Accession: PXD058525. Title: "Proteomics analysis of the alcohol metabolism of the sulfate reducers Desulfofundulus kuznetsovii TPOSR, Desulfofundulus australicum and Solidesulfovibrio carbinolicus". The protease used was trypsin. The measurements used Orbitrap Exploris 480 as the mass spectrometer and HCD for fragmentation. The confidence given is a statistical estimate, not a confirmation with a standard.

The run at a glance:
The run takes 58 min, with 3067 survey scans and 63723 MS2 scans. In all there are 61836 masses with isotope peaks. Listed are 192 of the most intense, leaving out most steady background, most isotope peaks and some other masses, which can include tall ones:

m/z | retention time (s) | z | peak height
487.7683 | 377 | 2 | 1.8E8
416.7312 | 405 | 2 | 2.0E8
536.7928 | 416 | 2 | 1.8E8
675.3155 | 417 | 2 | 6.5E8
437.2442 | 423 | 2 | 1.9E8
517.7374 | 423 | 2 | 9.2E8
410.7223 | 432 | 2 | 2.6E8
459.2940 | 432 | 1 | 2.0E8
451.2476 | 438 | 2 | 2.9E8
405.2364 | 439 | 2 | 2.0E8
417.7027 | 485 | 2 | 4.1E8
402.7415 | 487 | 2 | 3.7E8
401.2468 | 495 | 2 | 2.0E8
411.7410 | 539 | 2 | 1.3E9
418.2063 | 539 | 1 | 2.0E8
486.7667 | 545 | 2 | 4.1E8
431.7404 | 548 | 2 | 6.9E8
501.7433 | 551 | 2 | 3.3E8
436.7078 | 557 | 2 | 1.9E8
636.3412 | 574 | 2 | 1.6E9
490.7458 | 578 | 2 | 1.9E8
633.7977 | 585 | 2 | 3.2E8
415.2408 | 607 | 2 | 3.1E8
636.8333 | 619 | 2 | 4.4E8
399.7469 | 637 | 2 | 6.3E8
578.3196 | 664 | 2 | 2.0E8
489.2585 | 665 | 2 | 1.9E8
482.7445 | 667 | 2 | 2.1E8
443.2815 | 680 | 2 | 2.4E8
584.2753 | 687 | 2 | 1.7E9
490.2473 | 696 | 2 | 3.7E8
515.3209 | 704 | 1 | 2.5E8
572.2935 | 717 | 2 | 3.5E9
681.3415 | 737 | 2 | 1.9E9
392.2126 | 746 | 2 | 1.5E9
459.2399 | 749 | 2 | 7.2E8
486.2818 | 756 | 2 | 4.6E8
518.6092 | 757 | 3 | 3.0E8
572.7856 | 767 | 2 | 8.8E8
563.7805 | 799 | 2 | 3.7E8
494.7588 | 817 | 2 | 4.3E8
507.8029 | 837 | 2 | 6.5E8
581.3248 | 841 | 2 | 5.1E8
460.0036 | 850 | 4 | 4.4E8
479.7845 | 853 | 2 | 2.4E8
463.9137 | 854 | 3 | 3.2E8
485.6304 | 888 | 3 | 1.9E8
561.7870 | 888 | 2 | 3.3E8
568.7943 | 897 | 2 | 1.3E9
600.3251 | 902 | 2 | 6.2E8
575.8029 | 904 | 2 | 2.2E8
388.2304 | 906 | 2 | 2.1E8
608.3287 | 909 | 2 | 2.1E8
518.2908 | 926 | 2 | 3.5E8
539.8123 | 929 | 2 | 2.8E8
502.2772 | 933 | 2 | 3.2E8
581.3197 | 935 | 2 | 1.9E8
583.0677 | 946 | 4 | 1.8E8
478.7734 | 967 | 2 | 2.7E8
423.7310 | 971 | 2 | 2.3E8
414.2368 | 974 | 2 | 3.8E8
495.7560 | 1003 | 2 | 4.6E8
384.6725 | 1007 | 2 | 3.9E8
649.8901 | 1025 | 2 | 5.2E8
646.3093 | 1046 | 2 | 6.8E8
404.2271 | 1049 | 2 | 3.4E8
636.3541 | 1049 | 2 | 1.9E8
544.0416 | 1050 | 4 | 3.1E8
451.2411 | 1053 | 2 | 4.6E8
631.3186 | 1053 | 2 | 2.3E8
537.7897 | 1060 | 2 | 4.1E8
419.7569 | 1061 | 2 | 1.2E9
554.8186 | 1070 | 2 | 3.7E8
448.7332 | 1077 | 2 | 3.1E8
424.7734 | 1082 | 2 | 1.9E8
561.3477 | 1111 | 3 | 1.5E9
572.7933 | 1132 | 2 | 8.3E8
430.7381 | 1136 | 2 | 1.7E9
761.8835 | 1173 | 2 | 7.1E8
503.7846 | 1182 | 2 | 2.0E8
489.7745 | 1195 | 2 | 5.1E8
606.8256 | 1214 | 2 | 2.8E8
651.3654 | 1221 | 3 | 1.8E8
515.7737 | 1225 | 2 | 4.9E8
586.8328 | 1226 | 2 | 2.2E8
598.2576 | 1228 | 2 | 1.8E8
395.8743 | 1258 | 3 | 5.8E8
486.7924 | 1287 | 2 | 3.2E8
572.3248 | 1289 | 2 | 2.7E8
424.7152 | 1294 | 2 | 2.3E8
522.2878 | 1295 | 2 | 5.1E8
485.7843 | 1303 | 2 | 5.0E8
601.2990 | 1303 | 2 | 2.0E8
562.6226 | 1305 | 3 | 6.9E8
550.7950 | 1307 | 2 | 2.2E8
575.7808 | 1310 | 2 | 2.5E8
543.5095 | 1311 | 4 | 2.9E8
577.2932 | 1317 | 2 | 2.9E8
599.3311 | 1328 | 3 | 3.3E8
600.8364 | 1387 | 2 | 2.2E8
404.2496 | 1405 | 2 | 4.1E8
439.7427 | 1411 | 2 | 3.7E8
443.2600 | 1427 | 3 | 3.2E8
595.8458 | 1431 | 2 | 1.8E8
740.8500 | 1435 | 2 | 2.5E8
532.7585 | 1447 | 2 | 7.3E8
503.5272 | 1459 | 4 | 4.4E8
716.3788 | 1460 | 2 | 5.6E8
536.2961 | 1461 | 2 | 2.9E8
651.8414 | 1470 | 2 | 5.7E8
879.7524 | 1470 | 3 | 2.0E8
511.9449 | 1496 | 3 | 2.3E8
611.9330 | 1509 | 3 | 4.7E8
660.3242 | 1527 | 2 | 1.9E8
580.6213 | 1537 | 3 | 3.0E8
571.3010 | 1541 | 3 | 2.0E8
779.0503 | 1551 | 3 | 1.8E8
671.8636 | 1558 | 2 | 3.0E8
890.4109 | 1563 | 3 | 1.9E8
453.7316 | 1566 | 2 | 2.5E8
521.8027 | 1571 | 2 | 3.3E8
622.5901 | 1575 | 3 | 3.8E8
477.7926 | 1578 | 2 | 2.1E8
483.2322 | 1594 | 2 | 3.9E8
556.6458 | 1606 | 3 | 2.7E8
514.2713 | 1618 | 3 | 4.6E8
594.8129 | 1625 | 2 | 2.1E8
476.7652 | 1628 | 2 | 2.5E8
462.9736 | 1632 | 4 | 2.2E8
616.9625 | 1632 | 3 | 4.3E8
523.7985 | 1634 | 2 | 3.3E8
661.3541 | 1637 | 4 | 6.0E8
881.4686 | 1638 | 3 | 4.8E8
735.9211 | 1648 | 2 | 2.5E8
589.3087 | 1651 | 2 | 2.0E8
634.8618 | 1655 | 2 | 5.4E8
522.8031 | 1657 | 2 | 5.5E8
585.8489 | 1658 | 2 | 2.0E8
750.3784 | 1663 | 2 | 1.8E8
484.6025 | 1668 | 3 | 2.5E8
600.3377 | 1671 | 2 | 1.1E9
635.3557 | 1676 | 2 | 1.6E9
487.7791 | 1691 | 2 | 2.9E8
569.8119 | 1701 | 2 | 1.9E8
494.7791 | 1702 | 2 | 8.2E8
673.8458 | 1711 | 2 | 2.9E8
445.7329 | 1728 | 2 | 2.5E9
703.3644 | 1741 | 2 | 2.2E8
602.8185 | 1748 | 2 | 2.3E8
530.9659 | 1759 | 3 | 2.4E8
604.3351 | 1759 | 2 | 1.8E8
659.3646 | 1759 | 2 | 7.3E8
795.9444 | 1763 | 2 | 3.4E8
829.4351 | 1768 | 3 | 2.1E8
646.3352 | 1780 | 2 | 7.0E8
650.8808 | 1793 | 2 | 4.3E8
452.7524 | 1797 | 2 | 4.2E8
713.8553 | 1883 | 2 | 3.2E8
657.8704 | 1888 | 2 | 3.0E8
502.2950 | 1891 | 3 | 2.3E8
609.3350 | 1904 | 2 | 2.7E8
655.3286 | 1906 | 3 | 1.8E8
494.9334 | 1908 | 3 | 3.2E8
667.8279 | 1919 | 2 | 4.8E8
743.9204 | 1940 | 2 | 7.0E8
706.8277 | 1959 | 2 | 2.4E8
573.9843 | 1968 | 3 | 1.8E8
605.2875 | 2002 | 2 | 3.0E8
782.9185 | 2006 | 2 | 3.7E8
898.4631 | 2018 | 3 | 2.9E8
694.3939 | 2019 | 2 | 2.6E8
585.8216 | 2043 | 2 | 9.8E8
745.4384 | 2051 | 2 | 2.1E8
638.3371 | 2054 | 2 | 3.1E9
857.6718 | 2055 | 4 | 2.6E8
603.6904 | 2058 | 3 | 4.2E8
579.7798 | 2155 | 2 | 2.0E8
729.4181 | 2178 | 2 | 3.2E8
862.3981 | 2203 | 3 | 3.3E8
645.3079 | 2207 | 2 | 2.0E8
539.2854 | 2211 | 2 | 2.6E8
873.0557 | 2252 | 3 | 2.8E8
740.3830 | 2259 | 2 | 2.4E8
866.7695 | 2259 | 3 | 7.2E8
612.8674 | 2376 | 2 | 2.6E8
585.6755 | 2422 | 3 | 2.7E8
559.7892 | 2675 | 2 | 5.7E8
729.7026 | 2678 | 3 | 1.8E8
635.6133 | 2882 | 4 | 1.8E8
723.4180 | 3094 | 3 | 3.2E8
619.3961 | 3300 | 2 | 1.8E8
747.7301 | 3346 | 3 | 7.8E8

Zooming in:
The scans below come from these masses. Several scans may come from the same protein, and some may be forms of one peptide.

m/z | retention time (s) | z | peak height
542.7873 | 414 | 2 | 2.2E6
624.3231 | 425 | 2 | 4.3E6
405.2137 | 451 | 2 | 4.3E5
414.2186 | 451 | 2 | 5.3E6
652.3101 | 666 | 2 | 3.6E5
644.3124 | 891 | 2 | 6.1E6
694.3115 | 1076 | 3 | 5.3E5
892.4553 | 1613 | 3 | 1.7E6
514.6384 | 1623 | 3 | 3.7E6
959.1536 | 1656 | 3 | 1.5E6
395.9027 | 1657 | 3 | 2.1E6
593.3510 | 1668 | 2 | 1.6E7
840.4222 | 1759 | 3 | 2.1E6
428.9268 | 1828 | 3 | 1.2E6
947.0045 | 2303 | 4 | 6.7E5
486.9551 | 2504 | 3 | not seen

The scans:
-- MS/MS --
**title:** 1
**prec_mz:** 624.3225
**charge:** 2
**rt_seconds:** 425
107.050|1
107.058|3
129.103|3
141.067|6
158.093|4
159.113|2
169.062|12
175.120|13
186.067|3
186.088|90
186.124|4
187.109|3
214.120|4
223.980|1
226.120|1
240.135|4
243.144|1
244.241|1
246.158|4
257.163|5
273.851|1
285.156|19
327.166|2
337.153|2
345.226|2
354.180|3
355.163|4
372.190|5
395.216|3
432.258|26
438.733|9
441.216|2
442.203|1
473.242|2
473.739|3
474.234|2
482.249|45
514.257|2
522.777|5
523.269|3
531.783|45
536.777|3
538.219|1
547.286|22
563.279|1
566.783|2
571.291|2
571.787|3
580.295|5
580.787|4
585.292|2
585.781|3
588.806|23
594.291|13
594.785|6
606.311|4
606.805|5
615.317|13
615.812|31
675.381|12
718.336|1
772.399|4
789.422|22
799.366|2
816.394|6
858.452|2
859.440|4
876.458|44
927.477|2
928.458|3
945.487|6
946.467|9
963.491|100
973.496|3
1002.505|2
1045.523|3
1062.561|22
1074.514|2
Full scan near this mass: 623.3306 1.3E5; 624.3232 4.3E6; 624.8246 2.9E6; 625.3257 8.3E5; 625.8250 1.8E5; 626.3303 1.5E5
Call: ANVSSNKDSVAR [almost certain, 99%]
Protein: TolC family protein (C3Y92_18560, A0A4V0YRA6, Solidesulfovibrio carbinolicus)
Labelled peaks:
158.093 → a2+
159.113 → VS-CO internal
169.062 → b2-NH3+
175.120 → y1+
186.088 → b2+
186.124 → NV-CO internal
187.109 → VS internal
214.120 → NV internal
243.144 → NK internal
246.158 → y2+
257.163 → a3+
285.156 → b3+
345.226 → y3+
354.180 → b4-H2O+
355.163 → b4-NH3+
372.190 → b4+
395.216 → y7++
432.258 → y4+
438.733 → y8++
441.216 → b5-H2O+
473.242 → y9-H2O++
473.739 → y9-NH3++
482.249 → y9++
522.777 → y10-H2O++
523.269 → y10-NH3++
531.783 → y10++
547.286 → y5+
580.295 → y11-NH3++
588.806 → y11++
615.317 → parent-H2O++
615.812 → parent-NH3++
675.381 → y6+
772.399 → y7-NH3+
789.422 → y7+
799.366 → b8-NH3+
816.394 → b8+
858.452 → y8-H2O+
876.458 → y8+
945.487 → y9-H2O+
946.467 → y9-NH3+
963.491 → y9+
1045.523 → y10-NH3+
1062.561 → y10+

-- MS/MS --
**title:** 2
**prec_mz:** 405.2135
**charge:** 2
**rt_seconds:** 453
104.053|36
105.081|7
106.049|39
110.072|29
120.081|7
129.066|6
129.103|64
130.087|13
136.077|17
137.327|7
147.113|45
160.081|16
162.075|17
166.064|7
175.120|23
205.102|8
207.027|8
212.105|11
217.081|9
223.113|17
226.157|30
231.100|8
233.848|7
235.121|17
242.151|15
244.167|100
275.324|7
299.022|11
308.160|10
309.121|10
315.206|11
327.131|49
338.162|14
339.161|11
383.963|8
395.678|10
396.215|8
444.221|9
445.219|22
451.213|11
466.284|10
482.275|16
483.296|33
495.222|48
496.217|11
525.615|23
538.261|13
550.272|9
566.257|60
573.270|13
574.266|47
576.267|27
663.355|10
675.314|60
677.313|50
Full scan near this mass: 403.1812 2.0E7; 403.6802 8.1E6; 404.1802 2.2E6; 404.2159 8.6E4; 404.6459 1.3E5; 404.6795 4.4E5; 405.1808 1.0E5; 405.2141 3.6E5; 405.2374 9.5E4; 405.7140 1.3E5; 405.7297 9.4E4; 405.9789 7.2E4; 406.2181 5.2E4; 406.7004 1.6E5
Call: QT[Dehydrated]DPAAPK [about even, 50%]; else QTD[Dehydrated]PAAPK [less likely, 35%]
Protein: TolC family protein (C3Y92_18560, A0A4V0YRA6, Solidesulfovibrio carbinolicus)
Labelled peaks under the best match:
129.103 → y1-H2O+
130.087 → y1-NH3+
147.113 → y1+
212.105 → b2+
226.157 → y2-H2O+
242.151 → y5++
244.167 → y2+
309.121 → b3-H2O+
315.206 → y3+
327.131 → b3+
483.296 → y5+
495.222 → b5+
538.261 → a6+
566.257 → b6+
663.355 → y7-H2O+

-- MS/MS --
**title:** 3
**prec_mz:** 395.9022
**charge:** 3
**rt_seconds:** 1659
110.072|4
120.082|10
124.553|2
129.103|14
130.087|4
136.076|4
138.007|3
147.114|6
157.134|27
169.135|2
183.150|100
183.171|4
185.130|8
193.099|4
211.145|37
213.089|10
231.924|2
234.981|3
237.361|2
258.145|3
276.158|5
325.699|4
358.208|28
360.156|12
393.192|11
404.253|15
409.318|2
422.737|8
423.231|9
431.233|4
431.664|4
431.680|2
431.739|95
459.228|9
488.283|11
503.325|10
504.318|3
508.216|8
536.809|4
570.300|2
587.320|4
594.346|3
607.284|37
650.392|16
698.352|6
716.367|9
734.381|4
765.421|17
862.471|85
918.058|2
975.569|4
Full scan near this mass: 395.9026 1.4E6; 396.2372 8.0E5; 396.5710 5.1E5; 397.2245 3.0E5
Call: IPLPDFVKEK [almost certain, 99%]
Protein: TolC family protein (C3Y92_18560, A0A4V0YRA6, Solidesulfovibrio carbinolicus)
Labelled peaks:
120.082 → imm. F
129.103 → y1-H2O+
130.087 → y1-NH3+
147.114 → y1+
183.150 → a2+
211.145 → b2+
213.089 → PD internal
258.145 → y2-H2O+
276.158 → y2+
325.699 → y5++
358.208 → y9+++
360.156 → PDF internal
404.253 → y3+
422.737 → y7-H2O++
423.231 → y7-NH3++
431.739 → y7++
459.228 → PDFV internal
488.283 → y8++
503.325 → y4+
536.809 → y9++
570.300 → PLPDF internal
587.320 → PDFVK internal
650.392 → y5+
716.367 → PDFVKE internal
765.421 → y6+
862.471 → y7+

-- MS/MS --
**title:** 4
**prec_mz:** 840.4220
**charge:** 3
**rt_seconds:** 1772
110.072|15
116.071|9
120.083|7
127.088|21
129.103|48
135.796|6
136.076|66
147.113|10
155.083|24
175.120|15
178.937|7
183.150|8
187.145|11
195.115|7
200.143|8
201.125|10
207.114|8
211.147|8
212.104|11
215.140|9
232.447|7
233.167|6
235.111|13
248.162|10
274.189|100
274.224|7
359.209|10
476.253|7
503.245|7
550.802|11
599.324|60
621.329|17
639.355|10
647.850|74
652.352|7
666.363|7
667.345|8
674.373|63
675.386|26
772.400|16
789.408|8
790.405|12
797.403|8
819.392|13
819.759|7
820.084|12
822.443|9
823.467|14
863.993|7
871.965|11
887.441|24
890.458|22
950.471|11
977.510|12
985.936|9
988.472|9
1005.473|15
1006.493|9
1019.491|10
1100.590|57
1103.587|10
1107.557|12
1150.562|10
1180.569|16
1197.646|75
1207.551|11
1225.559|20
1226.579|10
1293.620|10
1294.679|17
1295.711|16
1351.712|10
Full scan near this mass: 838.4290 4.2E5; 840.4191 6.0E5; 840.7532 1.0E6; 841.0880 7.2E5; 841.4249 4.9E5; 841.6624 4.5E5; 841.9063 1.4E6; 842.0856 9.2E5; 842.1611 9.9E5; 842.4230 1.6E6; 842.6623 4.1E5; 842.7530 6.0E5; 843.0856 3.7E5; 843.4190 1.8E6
Call: YAIQQTQDGYGPPPITDPSLETK [almost certain, 99%]
Protein: TolC family protein (C3Y92_18560, A0A4V0YRA6, Solidesulfovibrio carbinolicus)
Labelled peaks:
116.071 → y2-NH3++
127.088 → GP-CO internal
129.103 → y1-H2O+
136.076 → imm. Y
147.113 → y1+
155.083 → GP internal
183.150 → PI-CO internal
187.145 → IT-CO internal
195.115 → PP internal
201.125 → SL internal
207.114 → a2+
211.147 → PI internal
215.140 → IT internal
235.111 → b2+
248.162 → y2+
476.253 → b4+
550.802 → y10++
599.324 → y11++
621.329 → PPPITD internal
647.850 → y12++
667.345 → y13-H2O++
674.373 → y6+
789.408 → y7+
890.458 → y8+
1005.473 → b9+
1100.590 → y10+
1197.646 → y11+
1207.551 → b11-H2O+
1225.559 → b11+
1294.679 → y12+
1351.712 → y13+

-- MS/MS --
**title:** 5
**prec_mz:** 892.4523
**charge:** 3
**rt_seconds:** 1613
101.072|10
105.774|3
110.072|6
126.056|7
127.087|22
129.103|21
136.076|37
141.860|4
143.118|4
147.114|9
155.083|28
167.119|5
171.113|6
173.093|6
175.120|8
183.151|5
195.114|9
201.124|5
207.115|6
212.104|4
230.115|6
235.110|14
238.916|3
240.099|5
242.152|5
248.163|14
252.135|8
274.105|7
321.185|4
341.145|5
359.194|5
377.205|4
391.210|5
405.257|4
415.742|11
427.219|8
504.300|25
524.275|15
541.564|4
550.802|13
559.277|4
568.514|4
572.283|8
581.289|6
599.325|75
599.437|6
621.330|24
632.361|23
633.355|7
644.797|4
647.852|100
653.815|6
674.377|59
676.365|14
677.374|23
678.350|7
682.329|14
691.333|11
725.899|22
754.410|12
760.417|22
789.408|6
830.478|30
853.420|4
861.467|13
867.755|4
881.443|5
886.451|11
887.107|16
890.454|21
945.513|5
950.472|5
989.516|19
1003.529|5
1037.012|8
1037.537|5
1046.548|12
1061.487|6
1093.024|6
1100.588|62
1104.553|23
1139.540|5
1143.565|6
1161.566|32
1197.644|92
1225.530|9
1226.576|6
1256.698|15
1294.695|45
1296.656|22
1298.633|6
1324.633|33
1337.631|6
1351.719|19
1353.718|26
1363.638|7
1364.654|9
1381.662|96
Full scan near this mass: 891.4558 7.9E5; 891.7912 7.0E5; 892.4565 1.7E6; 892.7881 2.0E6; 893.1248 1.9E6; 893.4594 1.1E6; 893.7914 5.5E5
Against scan 4, this peptide measures about 156.09 Da heavier. Shared peaks include scan 4's y8+, y10+, y10++, y11+, y11++, y12+, y12++ and y13+. Moved by the same mass: scan 4's b2+ to 391.210 (b3+ here), b9+ to 1161.566 (b10+ here), b11+ to 1381.662 (b12+ here).
Call: RYAIQQTQDGYGPPPITDPSLETK [almost certain, 99%]
Protein: TolC family protein (C3Y92_18560, A0A4V0YRA6, Solidesulfovibrio carbinolicus)
Labelled peaks:
101.072 → imm. Q
127.087 → GP-CO internal
129.103 → y1-H2O+
136.076 → imm. Y
147.114 → y1+
155.083 → GP internal
167.119 → PP-CO internal
195.114 → PP internal
201.124 → SL internal
207.115 → YA-CO internal
212.104 → QT-H2O internal
230.115 → QT internal
235.110 → YA internal
242.152 → IQ internal
248.163 → y2+
252.135 → GPP internal
359.194 → y3-H2O+
377.205 → y3+
391.210 → b3+
427.219 → PITD internal
504.300 → b4+
524.275 → PPITD internal
550.802 → y10++
572.283 → b10-H2O++
581.289 → b10++
599.325 → y11++
621.330 → PPPITD internal
632.361 → b5+
647.852 → y12++
653.815 → b11-H2O++
674.377 → y6+
676.365 → y13++
682.329 → b12-H2O++
691.333 → b12++
760.417 → b6+
789.408 → y7+
861.467 → b7+
886.451 → parent-H2O+++
890.454 → y8+
989.516 → b8+
1003.529 → y9+
1100.588 → y10+
1104.553 → b9+
1143.565 → b10-H2O+
1161.566 → b10+
1197.644 → y11+
1294.695 → y12+
1324.633 → b11+
1351.719 → y13+
1363.638 → b12-H2O+
1381.662 → b12+

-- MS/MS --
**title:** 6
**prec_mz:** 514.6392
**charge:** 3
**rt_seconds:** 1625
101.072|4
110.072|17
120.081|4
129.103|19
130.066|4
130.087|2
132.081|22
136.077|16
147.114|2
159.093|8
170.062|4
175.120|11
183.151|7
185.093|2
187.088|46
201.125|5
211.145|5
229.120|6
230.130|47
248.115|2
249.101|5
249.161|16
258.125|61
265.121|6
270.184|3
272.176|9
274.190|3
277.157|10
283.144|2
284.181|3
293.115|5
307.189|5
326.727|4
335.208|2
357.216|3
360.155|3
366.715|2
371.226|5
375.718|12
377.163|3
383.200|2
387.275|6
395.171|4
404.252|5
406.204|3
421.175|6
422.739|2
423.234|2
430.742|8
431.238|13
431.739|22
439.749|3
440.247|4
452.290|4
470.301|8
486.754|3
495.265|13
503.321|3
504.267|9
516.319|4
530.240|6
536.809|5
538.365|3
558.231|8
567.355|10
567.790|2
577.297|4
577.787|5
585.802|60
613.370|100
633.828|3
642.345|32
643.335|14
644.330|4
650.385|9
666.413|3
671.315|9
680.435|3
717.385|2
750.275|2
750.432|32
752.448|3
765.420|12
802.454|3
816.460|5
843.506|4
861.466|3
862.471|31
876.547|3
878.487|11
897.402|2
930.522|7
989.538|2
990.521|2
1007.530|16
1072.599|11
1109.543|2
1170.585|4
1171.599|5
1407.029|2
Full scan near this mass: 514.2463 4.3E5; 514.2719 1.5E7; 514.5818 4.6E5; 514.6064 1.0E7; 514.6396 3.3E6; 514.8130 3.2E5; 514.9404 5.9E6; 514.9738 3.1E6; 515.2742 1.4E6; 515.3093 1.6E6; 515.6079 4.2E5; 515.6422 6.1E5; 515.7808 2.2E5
Against scan 3, this peptide measures about 356.21 Da heavier. The peaks in common include that scan's y1+, y3+, y4+, y5+, y6+, y7+, y7++ and y9++. Shifted by that mass: scan 3's b2+ to 567.355 (b5+ here).
Call: VEKIPLPDFVKEK [almost certain, 99%]
Protein: TolC family protein (C3Y92_18560, A0A4V0YRA6, Solidesulfovibrio carbinolicus)
Labelled peaks:
120.081 → imm. F
129.103 → y1-H2O+
130.087 → y1-NH3+
147.114 → y1+
201.125 → a2+
229.120 → b2+
284.181 → b5++
357.216 → b3+
404.252 → y3+
422.739 → y7-H2O++
431.739 → y7++
452.290 → b4-H2O+
470.301 → b4+
503.321 → y4+
536.809 → y9++
567.355 → b5+
650.385 → y5+
680.435 → b6+
765.420 → y6+
862.471 → y7+
Looks chimeric with: AWIYEQHPELVR, charge 3, m/z 514.27; its peaks: y1+ 175.120, b2+ 258.125, y2+ 274.190, y3+ 387.275, y4+ 516.319, y5+ 613.370, y6+ 750.432, y7+ 878.487, y8+ 1007.530

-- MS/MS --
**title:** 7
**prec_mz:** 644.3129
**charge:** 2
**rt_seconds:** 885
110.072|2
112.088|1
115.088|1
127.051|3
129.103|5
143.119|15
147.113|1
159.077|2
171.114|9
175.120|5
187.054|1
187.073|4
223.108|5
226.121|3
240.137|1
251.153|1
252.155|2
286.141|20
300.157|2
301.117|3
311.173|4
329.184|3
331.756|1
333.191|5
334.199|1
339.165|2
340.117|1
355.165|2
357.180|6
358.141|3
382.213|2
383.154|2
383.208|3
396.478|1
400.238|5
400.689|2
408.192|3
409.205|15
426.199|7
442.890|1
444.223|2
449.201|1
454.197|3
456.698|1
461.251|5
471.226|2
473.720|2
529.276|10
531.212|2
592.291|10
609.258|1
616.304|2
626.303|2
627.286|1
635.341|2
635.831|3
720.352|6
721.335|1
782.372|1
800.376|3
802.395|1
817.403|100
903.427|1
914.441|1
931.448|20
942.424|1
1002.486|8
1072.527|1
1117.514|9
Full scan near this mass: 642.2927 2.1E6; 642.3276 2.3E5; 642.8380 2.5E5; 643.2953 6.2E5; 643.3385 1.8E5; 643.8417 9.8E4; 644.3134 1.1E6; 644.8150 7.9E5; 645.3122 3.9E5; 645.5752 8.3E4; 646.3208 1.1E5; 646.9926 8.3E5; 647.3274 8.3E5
Call: GLDANPQMQSAR [almost certain, 99%]
Protein: TolC family protein (C3Y92_18560, A0A4V0YRA6, Solidesulfovibrio carbinolicus)
Labelled peaks:
112.088 → imm. R-NH3
143.119 → a2+
159.077 → SA internal
171.114 → b2+
175.120 → y1+
187.073 → DA internal
226.121 → PQ internal
286.141 → b3+
300.157 → LDA internal
301.117 → DAN internal
329.184 → a4+
333.191 → y3+
339.165 → b4-H2O+
357.180 → b4+
400.689 → y7-NH3++
409.205 → y7++
444.223 → y4-NH3+
454.197 → b5-NH3+
461.251 → y4+
471.226 → b5+
592.291 → y5+
720.352 → y6+
800.376 → y7-NH3+
817.403 → y7+
931.448 → y8+
1002.486 → y9+
1117.514 → y10+

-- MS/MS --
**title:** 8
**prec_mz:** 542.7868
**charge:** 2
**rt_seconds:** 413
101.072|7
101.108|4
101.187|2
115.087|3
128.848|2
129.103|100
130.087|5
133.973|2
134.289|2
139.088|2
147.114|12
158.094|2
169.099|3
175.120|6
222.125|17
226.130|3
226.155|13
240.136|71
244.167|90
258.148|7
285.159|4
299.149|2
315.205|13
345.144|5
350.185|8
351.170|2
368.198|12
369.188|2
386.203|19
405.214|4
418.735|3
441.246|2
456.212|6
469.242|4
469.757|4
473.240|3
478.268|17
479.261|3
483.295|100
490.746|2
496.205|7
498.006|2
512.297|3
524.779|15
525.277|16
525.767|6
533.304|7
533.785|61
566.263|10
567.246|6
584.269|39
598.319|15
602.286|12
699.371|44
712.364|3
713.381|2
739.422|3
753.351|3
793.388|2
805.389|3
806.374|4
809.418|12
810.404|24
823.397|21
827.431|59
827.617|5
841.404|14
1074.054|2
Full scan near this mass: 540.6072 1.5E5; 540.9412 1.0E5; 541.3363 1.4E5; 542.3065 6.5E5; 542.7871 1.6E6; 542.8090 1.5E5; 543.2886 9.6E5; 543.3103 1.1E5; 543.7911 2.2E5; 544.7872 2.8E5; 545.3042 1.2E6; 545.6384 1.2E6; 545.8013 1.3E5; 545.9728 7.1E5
Call: EKQTDPAAPK [almost certain, 99%]
Protein: TolC family protein (C3Y92_18560, A0A4V0YRA6, Solidesulfovibrio carbinolicus)
Labelled peaks:
101.072 → imm. Q
101.108 → imm. K
129.103 → y1-H2O+
130.087 → y1-NH3+
147.114 → y1+
169.099 → PA internal
226.155 → y2-H2O+
240.136 → b2-H2O+
244.167 → y2+
258.148 → b2+
315.205 → y3+
345.144 → QTD internal
350.185 → y7++
368.198 → b3-H2O+
386.203 → b3+
405.214 → y8-H2O++
469.242 → b4-H2O+
469.757 → y9-NH3++
473.240 → KQTD internal
478.268 → y9++
483.295 → y5+
533.785 → parent-H2O++
584.269 → b5-H2O+
598.319 → y6+
602.286 → b5+
699.371 → y7+
753.351 → b7-NH3+
809.418 → y8-H2O+
810.404 → y8-NH3+
823.397 → b8-H2O+
827.431 → y8+
841.404 → b8+

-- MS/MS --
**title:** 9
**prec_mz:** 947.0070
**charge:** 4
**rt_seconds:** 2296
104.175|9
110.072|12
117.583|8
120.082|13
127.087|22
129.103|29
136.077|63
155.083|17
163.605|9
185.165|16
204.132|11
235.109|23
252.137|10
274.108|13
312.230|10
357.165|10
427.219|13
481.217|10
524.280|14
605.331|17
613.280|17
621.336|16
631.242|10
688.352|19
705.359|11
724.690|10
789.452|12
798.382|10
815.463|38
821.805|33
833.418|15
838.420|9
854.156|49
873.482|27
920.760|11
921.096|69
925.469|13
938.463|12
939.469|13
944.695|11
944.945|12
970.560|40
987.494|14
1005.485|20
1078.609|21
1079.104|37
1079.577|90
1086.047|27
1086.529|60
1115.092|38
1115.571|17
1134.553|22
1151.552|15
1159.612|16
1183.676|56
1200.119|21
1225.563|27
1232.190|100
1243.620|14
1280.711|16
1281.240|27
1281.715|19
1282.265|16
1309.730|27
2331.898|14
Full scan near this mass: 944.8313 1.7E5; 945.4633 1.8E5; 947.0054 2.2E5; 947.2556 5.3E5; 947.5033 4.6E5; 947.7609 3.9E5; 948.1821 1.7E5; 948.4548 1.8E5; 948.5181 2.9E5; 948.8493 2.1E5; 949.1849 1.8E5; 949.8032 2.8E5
Relative to scan 4, the neutral mass is about 1265.75 Da heavier. The peaks in common include scan 4's b2+, b9+ and b11+. Moved by the same mass, divided by the ion's charge: scan 4's y10++ to 1183.676 (y21++ here), y11++ to 1232.190 (y22++ here), y12++ to 1280.711 (y23++ here).
Call: YAIQQTQDGYGPPPITDPSLETKVEKIPLPDFVK [highly likely, 90%]
Protein: TolC family protein (C3Y92_18560, A0A4V0YRA6, Solidesulfovibrio carbinolicus)
Labelled peaks:
120.082 → imm. F
129.103 → y1-H2O+
136.077 → imm. Y
235.109 → b2+
252.137 → GPP internal
427.219 → PITD internal
605.331 → y5+
705.359 → b6+
789.452 → y21+++
815.463 → y7+
821.805 → y22+++
833.418 → b7+
854.156 → y23+++
970.560 → y17++
1005.485 → b9+
1078.609 → y19++
1079.104 → y19++ isotope
1183.676 → y21++
1225.563 → b11+
1232.190 → y22++
1280.711 → y23++

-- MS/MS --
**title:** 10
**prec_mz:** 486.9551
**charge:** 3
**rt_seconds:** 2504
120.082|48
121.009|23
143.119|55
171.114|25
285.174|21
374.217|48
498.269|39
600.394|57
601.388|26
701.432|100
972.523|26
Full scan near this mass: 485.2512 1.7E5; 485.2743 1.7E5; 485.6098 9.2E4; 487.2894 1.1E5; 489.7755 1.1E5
Call: AVQQAFLTLLQAR [highly likely, 90%]
Protein: TolC family protein (C3Y92_18560, A0A4V0YRA6, Solidesulfovibrio carbinolicus)
Labelled peaks:
120.082 → imm. F
143.119 → a2+
171.114 → b2+
374.217 → y3+
498.269 → b5+
600.394 → y5+
701.432 → y6+

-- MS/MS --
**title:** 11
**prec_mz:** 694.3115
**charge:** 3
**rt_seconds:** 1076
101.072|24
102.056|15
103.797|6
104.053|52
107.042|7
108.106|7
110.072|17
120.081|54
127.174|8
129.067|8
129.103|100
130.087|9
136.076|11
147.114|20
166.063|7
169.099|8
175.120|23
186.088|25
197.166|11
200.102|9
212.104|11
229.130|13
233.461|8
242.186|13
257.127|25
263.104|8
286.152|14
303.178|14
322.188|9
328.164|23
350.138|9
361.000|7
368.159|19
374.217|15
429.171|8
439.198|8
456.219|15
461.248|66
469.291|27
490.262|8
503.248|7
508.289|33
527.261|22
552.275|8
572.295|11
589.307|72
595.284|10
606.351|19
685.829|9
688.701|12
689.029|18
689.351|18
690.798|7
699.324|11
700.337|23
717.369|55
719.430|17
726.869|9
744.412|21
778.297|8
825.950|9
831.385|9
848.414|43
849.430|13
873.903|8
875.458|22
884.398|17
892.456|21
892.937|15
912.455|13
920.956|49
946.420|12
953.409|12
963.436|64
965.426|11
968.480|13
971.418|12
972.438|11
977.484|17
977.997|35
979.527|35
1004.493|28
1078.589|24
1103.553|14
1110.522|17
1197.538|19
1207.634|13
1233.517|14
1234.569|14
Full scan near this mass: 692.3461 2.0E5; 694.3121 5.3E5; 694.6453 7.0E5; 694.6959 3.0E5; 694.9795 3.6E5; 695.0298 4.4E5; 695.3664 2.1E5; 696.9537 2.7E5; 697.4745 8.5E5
Call: AGGAAQAGDGQSFDMQQSAQR [almost certain, 99%]
Protein: TolC family protein (C3Y92_18560, A0A4V0YRA6, Solidesulfovibrio carbinolicus)
Labelled peaks:
101.072 → a2+
104.053 → imm. M
120.081 → imm. F
129.067 → b2+
175.120 → y1+
186.088 → b3+
229.130 → a4+
257.127 → b4+
263.104 → FD internal
286.152 → y2-NH3+
303.178 → y2+
328.164 → b5+
350.138 → SFD internal
374.217 → y3+
439.198 → b6-NH3+
456.219 → b6+
461.248 → y4+
527.261 → b7+
589.307 → y5+
700.337 → y6-NH3+
717.369 → y6+
831.385 → y7-NH3+
848.414 → y7+
884.398 → b11+
946.420 → y8-NH3+
953.409 → b12-H2O+
963.436 → y8+
971.418 → b12+
1110.522 → y9+
1197.538 → y10+
1233.517 → b14+
Looks chimeric with: KLGPAYNMEVMEIHHGKK, charge 3, m/z 694.70; its peaks: y1+ 147.114, b2+ 242.186, y4+ 469.291, y5+ 606.351, b7+ 744.412, y8+ 979.527, b9+ 1004.493, y9+ 1078.589, y10+ 1207.634

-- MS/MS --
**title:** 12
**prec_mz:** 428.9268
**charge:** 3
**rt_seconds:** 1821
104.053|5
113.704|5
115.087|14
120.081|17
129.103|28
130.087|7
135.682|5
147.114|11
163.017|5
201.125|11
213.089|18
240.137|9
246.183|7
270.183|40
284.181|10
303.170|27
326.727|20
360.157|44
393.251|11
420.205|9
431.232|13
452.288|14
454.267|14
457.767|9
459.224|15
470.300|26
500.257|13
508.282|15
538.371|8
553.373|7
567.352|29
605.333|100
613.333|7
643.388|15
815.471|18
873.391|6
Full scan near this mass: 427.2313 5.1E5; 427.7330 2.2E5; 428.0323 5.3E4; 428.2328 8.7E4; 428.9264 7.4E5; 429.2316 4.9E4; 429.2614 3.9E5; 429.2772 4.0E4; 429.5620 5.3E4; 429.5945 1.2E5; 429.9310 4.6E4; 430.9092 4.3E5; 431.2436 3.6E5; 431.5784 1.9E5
Compared with scan 6, this peptide measures about 257.14 Da lighter. Shared peaks include that scan's b4+, b5+, b5++ and y1+. Shifted by that mass, divided by the ion's charge: that scan's y4+ to 246.183 (y2+ here), y5+ to 393.251 (y3+ here), y6+ to 508.282 (y4+ here), y7+ to 605.333 (y5+ here), y7++ to 303.170 (y5++ here).
Call: VEKIPLPDFVK [almost certain, 99%]
Protein: TolC family protein (C3Y92_18560, A0A4V0YRA6, Solidesulfovibrio carbinolicus)
Labelled peaks:
120.081 → imm. F
129.103 → y1-H2O+
130.087 → y1-NH3+
147.114 → y1+
201.125 → a2+
213.089 → PD internal
246.183 → y2+
284.181 → b5++
303.170 → y5++
360.157 → PDF internal
393.251 → y3+
452.288 → b4-H2O+
459.224 → PDFV internal
470.300 → b4+
508.282 → y4+
567.352 → b5+
605.333 → y5+
815.471 → y7+

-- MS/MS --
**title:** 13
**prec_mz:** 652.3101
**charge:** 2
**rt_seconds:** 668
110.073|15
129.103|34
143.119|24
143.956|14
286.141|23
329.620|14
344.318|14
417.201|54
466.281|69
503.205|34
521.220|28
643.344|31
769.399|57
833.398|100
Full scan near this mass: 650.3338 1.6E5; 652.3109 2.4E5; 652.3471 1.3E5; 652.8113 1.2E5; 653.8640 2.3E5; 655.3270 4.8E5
Compared with scan 7, this peptide measures about 15.99 Da heavier. Recurring here: that scan's b3+. Moved by the same mass, divided by the ion's charge: that scan's y7+ to 833.398, y7++ to 417.201.
Call: GLDANPQM[Oxidation]QSAR [about even, 60%]
Protein: TolC family protein (C3Y92_18560, A0A4V0YRA6, Solidesulfovibrio carbinolicus), if the peptide is right
Labelled peaks:
143.119 → a2+
286.141 → b3+
417.201 → y7++
769.399 → y7-CH4SO+
833.398 → y7+

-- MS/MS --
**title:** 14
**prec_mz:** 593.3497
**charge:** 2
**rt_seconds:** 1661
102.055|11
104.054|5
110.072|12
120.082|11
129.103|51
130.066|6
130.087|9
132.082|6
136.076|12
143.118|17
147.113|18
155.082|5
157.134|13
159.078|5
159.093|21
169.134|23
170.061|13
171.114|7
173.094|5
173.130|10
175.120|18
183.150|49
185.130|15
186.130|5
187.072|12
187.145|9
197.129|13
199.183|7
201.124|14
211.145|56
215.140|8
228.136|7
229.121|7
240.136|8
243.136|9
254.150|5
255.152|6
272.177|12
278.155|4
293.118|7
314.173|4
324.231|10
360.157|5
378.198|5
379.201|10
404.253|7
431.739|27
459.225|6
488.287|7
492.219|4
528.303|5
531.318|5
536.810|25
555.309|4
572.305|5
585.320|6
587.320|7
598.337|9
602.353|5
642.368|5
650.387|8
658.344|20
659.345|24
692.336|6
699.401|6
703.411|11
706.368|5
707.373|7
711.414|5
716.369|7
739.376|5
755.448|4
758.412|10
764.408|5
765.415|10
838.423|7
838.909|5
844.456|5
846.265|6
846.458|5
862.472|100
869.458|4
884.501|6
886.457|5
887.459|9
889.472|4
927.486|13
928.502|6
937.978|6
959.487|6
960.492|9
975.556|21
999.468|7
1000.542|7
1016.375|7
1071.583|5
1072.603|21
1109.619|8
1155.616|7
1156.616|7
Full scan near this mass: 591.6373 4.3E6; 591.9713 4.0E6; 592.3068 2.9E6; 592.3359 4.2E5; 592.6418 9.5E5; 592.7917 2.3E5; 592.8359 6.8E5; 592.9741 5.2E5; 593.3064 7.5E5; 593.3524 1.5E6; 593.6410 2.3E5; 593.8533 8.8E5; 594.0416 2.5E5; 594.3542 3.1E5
The same neutral mass as scan 3, at another charge and at about the same time. Shared peaks include scan 3's y1+, y3+, y5+, y6+, y7+, y7++, y8++ and y9++.
Call: IPLPDFVKEK [almost certain, 99%]
Protein: TolC family protein (C3Y92_18560, A0A4V0YRA6, Solidesulfovibrio carbinolicus)
Labelled peaks:
102.055 → imm. E
120.082 → imm. F
129.103 → y1-H2O+
130.087 → y1-NH3+
147.113 → y1+
183.150 → a2+
211.145 → b2+
324.231 → b3+
360.157 → PDF internal
404.253 → y3+
431.739 → y7++
459.225 → PDFV internal
488.287 → y8++
528.303 → y9-NH3++
536.810 → y9++
587.320 → PDFVK internal
650.387 → y5+
716.369 → PDFVKE internal
765.415 → y6+
844.456 → y7-H2O+
862.472 → y7+
975.556 → y8+
1072.603 → y9+

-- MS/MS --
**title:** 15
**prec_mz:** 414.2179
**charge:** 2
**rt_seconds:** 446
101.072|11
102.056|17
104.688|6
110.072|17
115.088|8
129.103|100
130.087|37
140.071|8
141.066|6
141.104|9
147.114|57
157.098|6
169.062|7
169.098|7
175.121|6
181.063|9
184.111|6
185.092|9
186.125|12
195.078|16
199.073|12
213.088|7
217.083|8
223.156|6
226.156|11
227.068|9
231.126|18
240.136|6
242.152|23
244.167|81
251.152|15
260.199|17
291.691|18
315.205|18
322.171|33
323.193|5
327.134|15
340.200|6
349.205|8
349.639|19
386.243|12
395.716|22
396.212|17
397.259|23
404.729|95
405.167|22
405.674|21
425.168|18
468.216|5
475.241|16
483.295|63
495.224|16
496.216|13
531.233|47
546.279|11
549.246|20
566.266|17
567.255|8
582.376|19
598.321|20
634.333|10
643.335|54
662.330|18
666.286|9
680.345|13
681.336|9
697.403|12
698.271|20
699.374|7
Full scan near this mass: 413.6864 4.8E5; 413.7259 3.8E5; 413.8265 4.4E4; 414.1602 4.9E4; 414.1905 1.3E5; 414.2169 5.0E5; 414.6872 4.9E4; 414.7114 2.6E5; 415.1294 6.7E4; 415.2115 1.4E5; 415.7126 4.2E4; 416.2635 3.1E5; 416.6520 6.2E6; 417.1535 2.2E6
Against scan 8, the neutral mass is about 257.14 Da lighter. The peaks in common include scan 8's y1+, y2+, y3+, y5+, y6+ and y7+.
Call: QTDPAAPK [almost certain, 99%]
Protein: TolC family protein (C3Y92_18560, A0A4V0YRA6, Solidesulfovibrio carbinolicus)
Labelled peaks:
101.072 → a1+
129.103 → y1-H2O+
130.087 → y1-NH3+
147.114 → y1+
213.088 → b2-NH3+
226.156 → y2-H2O+
240.136 → PAA internal
242.152 → y5++
244.167 → y2+
315.205 → y3+
327.134 → b3-H2O+
386.243 → y4+
425.168 → b4-NH3+
483.295 → y5+
495.224 → b5-H2O+
566.266 → b6-H2O+
598.321 → y6+
699.374 → y7+

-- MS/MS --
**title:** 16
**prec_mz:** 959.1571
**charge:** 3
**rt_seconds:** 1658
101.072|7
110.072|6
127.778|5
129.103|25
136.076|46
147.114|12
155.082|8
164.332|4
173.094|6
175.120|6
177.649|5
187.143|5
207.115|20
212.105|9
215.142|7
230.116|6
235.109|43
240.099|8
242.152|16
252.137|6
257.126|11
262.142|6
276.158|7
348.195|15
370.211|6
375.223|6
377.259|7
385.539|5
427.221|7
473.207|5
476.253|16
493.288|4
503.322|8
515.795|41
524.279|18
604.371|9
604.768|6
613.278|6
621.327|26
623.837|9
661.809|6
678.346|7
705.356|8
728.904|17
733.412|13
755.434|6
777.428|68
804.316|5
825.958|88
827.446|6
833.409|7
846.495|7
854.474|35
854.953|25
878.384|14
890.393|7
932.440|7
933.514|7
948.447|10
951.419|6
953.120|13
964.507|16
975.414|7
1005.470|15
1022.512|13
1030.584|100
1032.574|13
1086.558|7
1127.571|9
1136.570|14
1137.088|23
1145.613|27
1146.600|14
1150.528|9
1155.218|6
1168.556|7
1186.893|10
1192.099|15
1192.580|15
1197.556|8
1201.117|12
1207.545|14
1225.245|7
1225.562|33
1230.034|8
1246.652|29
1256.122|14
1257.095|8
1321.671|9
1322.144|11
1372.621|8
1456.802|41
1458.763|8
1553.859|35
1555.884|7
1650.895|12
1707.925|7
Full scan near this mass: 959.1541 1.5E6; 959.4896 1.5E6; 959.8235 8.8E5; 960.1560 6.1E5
Relative to scan 4, the neutral mass is about 356.21 Da heavier. Recurring here: scan 4's b2+, b4+, b9+, b11+ and y1+. Moved by the same mass: that scan's y2+ to 604.371 (y5+ here), y6+ to 1030.584 (y9+ here), y7+ to 1145.613 (y10+ here), y8+ to 1246.652 (y11+ here), y10+ to 1456.802 (y13+ here).
Call: YAIQQTQDGYGPPPITDPSLETKVEK [almost certain, 99%]
Protein: TolC family protein (C3Y92_18560, A0A4V0YRA6, Solidesulfovibrio carbinolicus)
Labelled peaks:
101.072 → imm. Q
129.103 → y1-H2O+
136.076 → imm. Y
147.114 → y1+
155.082 → GP internal
187.143 → IT-CO internal
207.115 → a2+
212.105 → QT-H2O internal
215.142 → IT internal
230.116 → QT internal
235.109 → b2+
242.152 → IQ internal
252.137 → GPP internal
257.126 → QQ internal
276.158 → y2+
348.195 → b3+
370.211 → IQQ internal
375.223 → y3+
427.221 → PITD internal
476.253 → b4+
503.322 → y4+
515.795 → y9++
604.371 → y5+
621.327 → PPPITD internal
623.837 → y11++
705.356 → b6+
728.904 → y13++
733.412 → y6+
777.428 → y14++
825.958 → y15++
833.409 → b7+
846.495 → y7+
854.474 → y16++
933.514 → y8+
948.447 → b8+
964.507 → y18++
1005.470 → b9+
1030.584 → y9+
1127.571 → y21-H2O++
1136.570 → y21++
1145.613 → y10+
1150.528 → b10-H2O+
1192.099 → y22-NH3++
1197.556 → a11+
1207.545 → b11-H2O+
1225.562 → b11+
1246.652 → y11+
1256.122 → y23-NH3++
1456.802 → y13+
1553.859 → y14+
1650.895 → y15+
1707.925 → y16+

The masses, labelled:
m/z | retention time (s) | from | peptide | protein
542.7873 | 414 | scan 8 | EKQTDPAAPK | TolC family protein (A0A4V0YRA6)
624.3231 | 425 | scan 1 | ANVSSNKDSVAR | TolC family protein (A0A4V0YRA6)
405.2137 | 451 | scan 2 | QT[Dehydrated]DPAAPK (site uncertain) | TolC family protein (A0A4V0YRA6)
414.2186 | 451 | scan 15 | QTDPAAPK | TolC family protein (A0A4V0YRA6)
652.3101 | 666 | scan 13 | GLDANPQM[Oxidation]QSAR (uncertain) | TolC family protein (A0A4V0YRA6), if the peptide is right
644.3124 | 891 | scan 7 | GLDANPQMQSAR | TolC family protein (A0A4V0YRA6)
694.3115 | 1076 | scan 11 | AGGAAQAGDGQSFDMQQSAQR | TolC family protein (A0A4V0YRA6)
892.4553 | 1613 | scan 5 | RYAIQQTQDGYGPPPITDPSLETK | TolC family protein (A0A4V0YRA6)
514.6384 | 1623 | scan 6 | VEKIPLPDFVKEK | TolC family protein (A0A4V0YRA6)
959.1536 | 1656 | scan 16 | YAIQQTQDGYGPPPITDPSLETKVEK | TolC family protein (A0A4V0YRA6)
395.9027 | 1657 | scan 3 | IPLPDFVKEK | TolC family protein (A0A4V0YRA6)
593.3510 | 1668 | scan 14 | IPLPDFVKEK | TolC family protein (A0A4V0YRA6)
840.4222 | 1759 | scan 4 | YAIQQTQDGYGPPPITDPSLETK | TolC family protein (A0A4V0YRA6)
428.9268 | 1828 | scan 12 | VEKIPLPDFVK | TolC family protein (A0A4V0YRA6)
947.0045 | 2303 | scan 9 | YAIQQTQDGYGPPPITDPSLETKVEKIPLPDFVK | TolC family protein (A0A4V0YRA6)
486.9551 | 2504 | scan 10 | AVQQAFLTLLQAR | TolC family protein (A0A4V0YRA6)

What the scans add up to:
- Scans 1, 2, 3, 4, 5, 6, 7, 8, 9, 10, 11, 12, 14, 15 and 16: 13 peptides of TolC family protein (C3Y92_18560, A0A4V0YRA6, Solidesulfovibrio carbinolicus). These scans cover residues 41-118 and 235-259 of its 537 residues. Scan 13 may belong here too.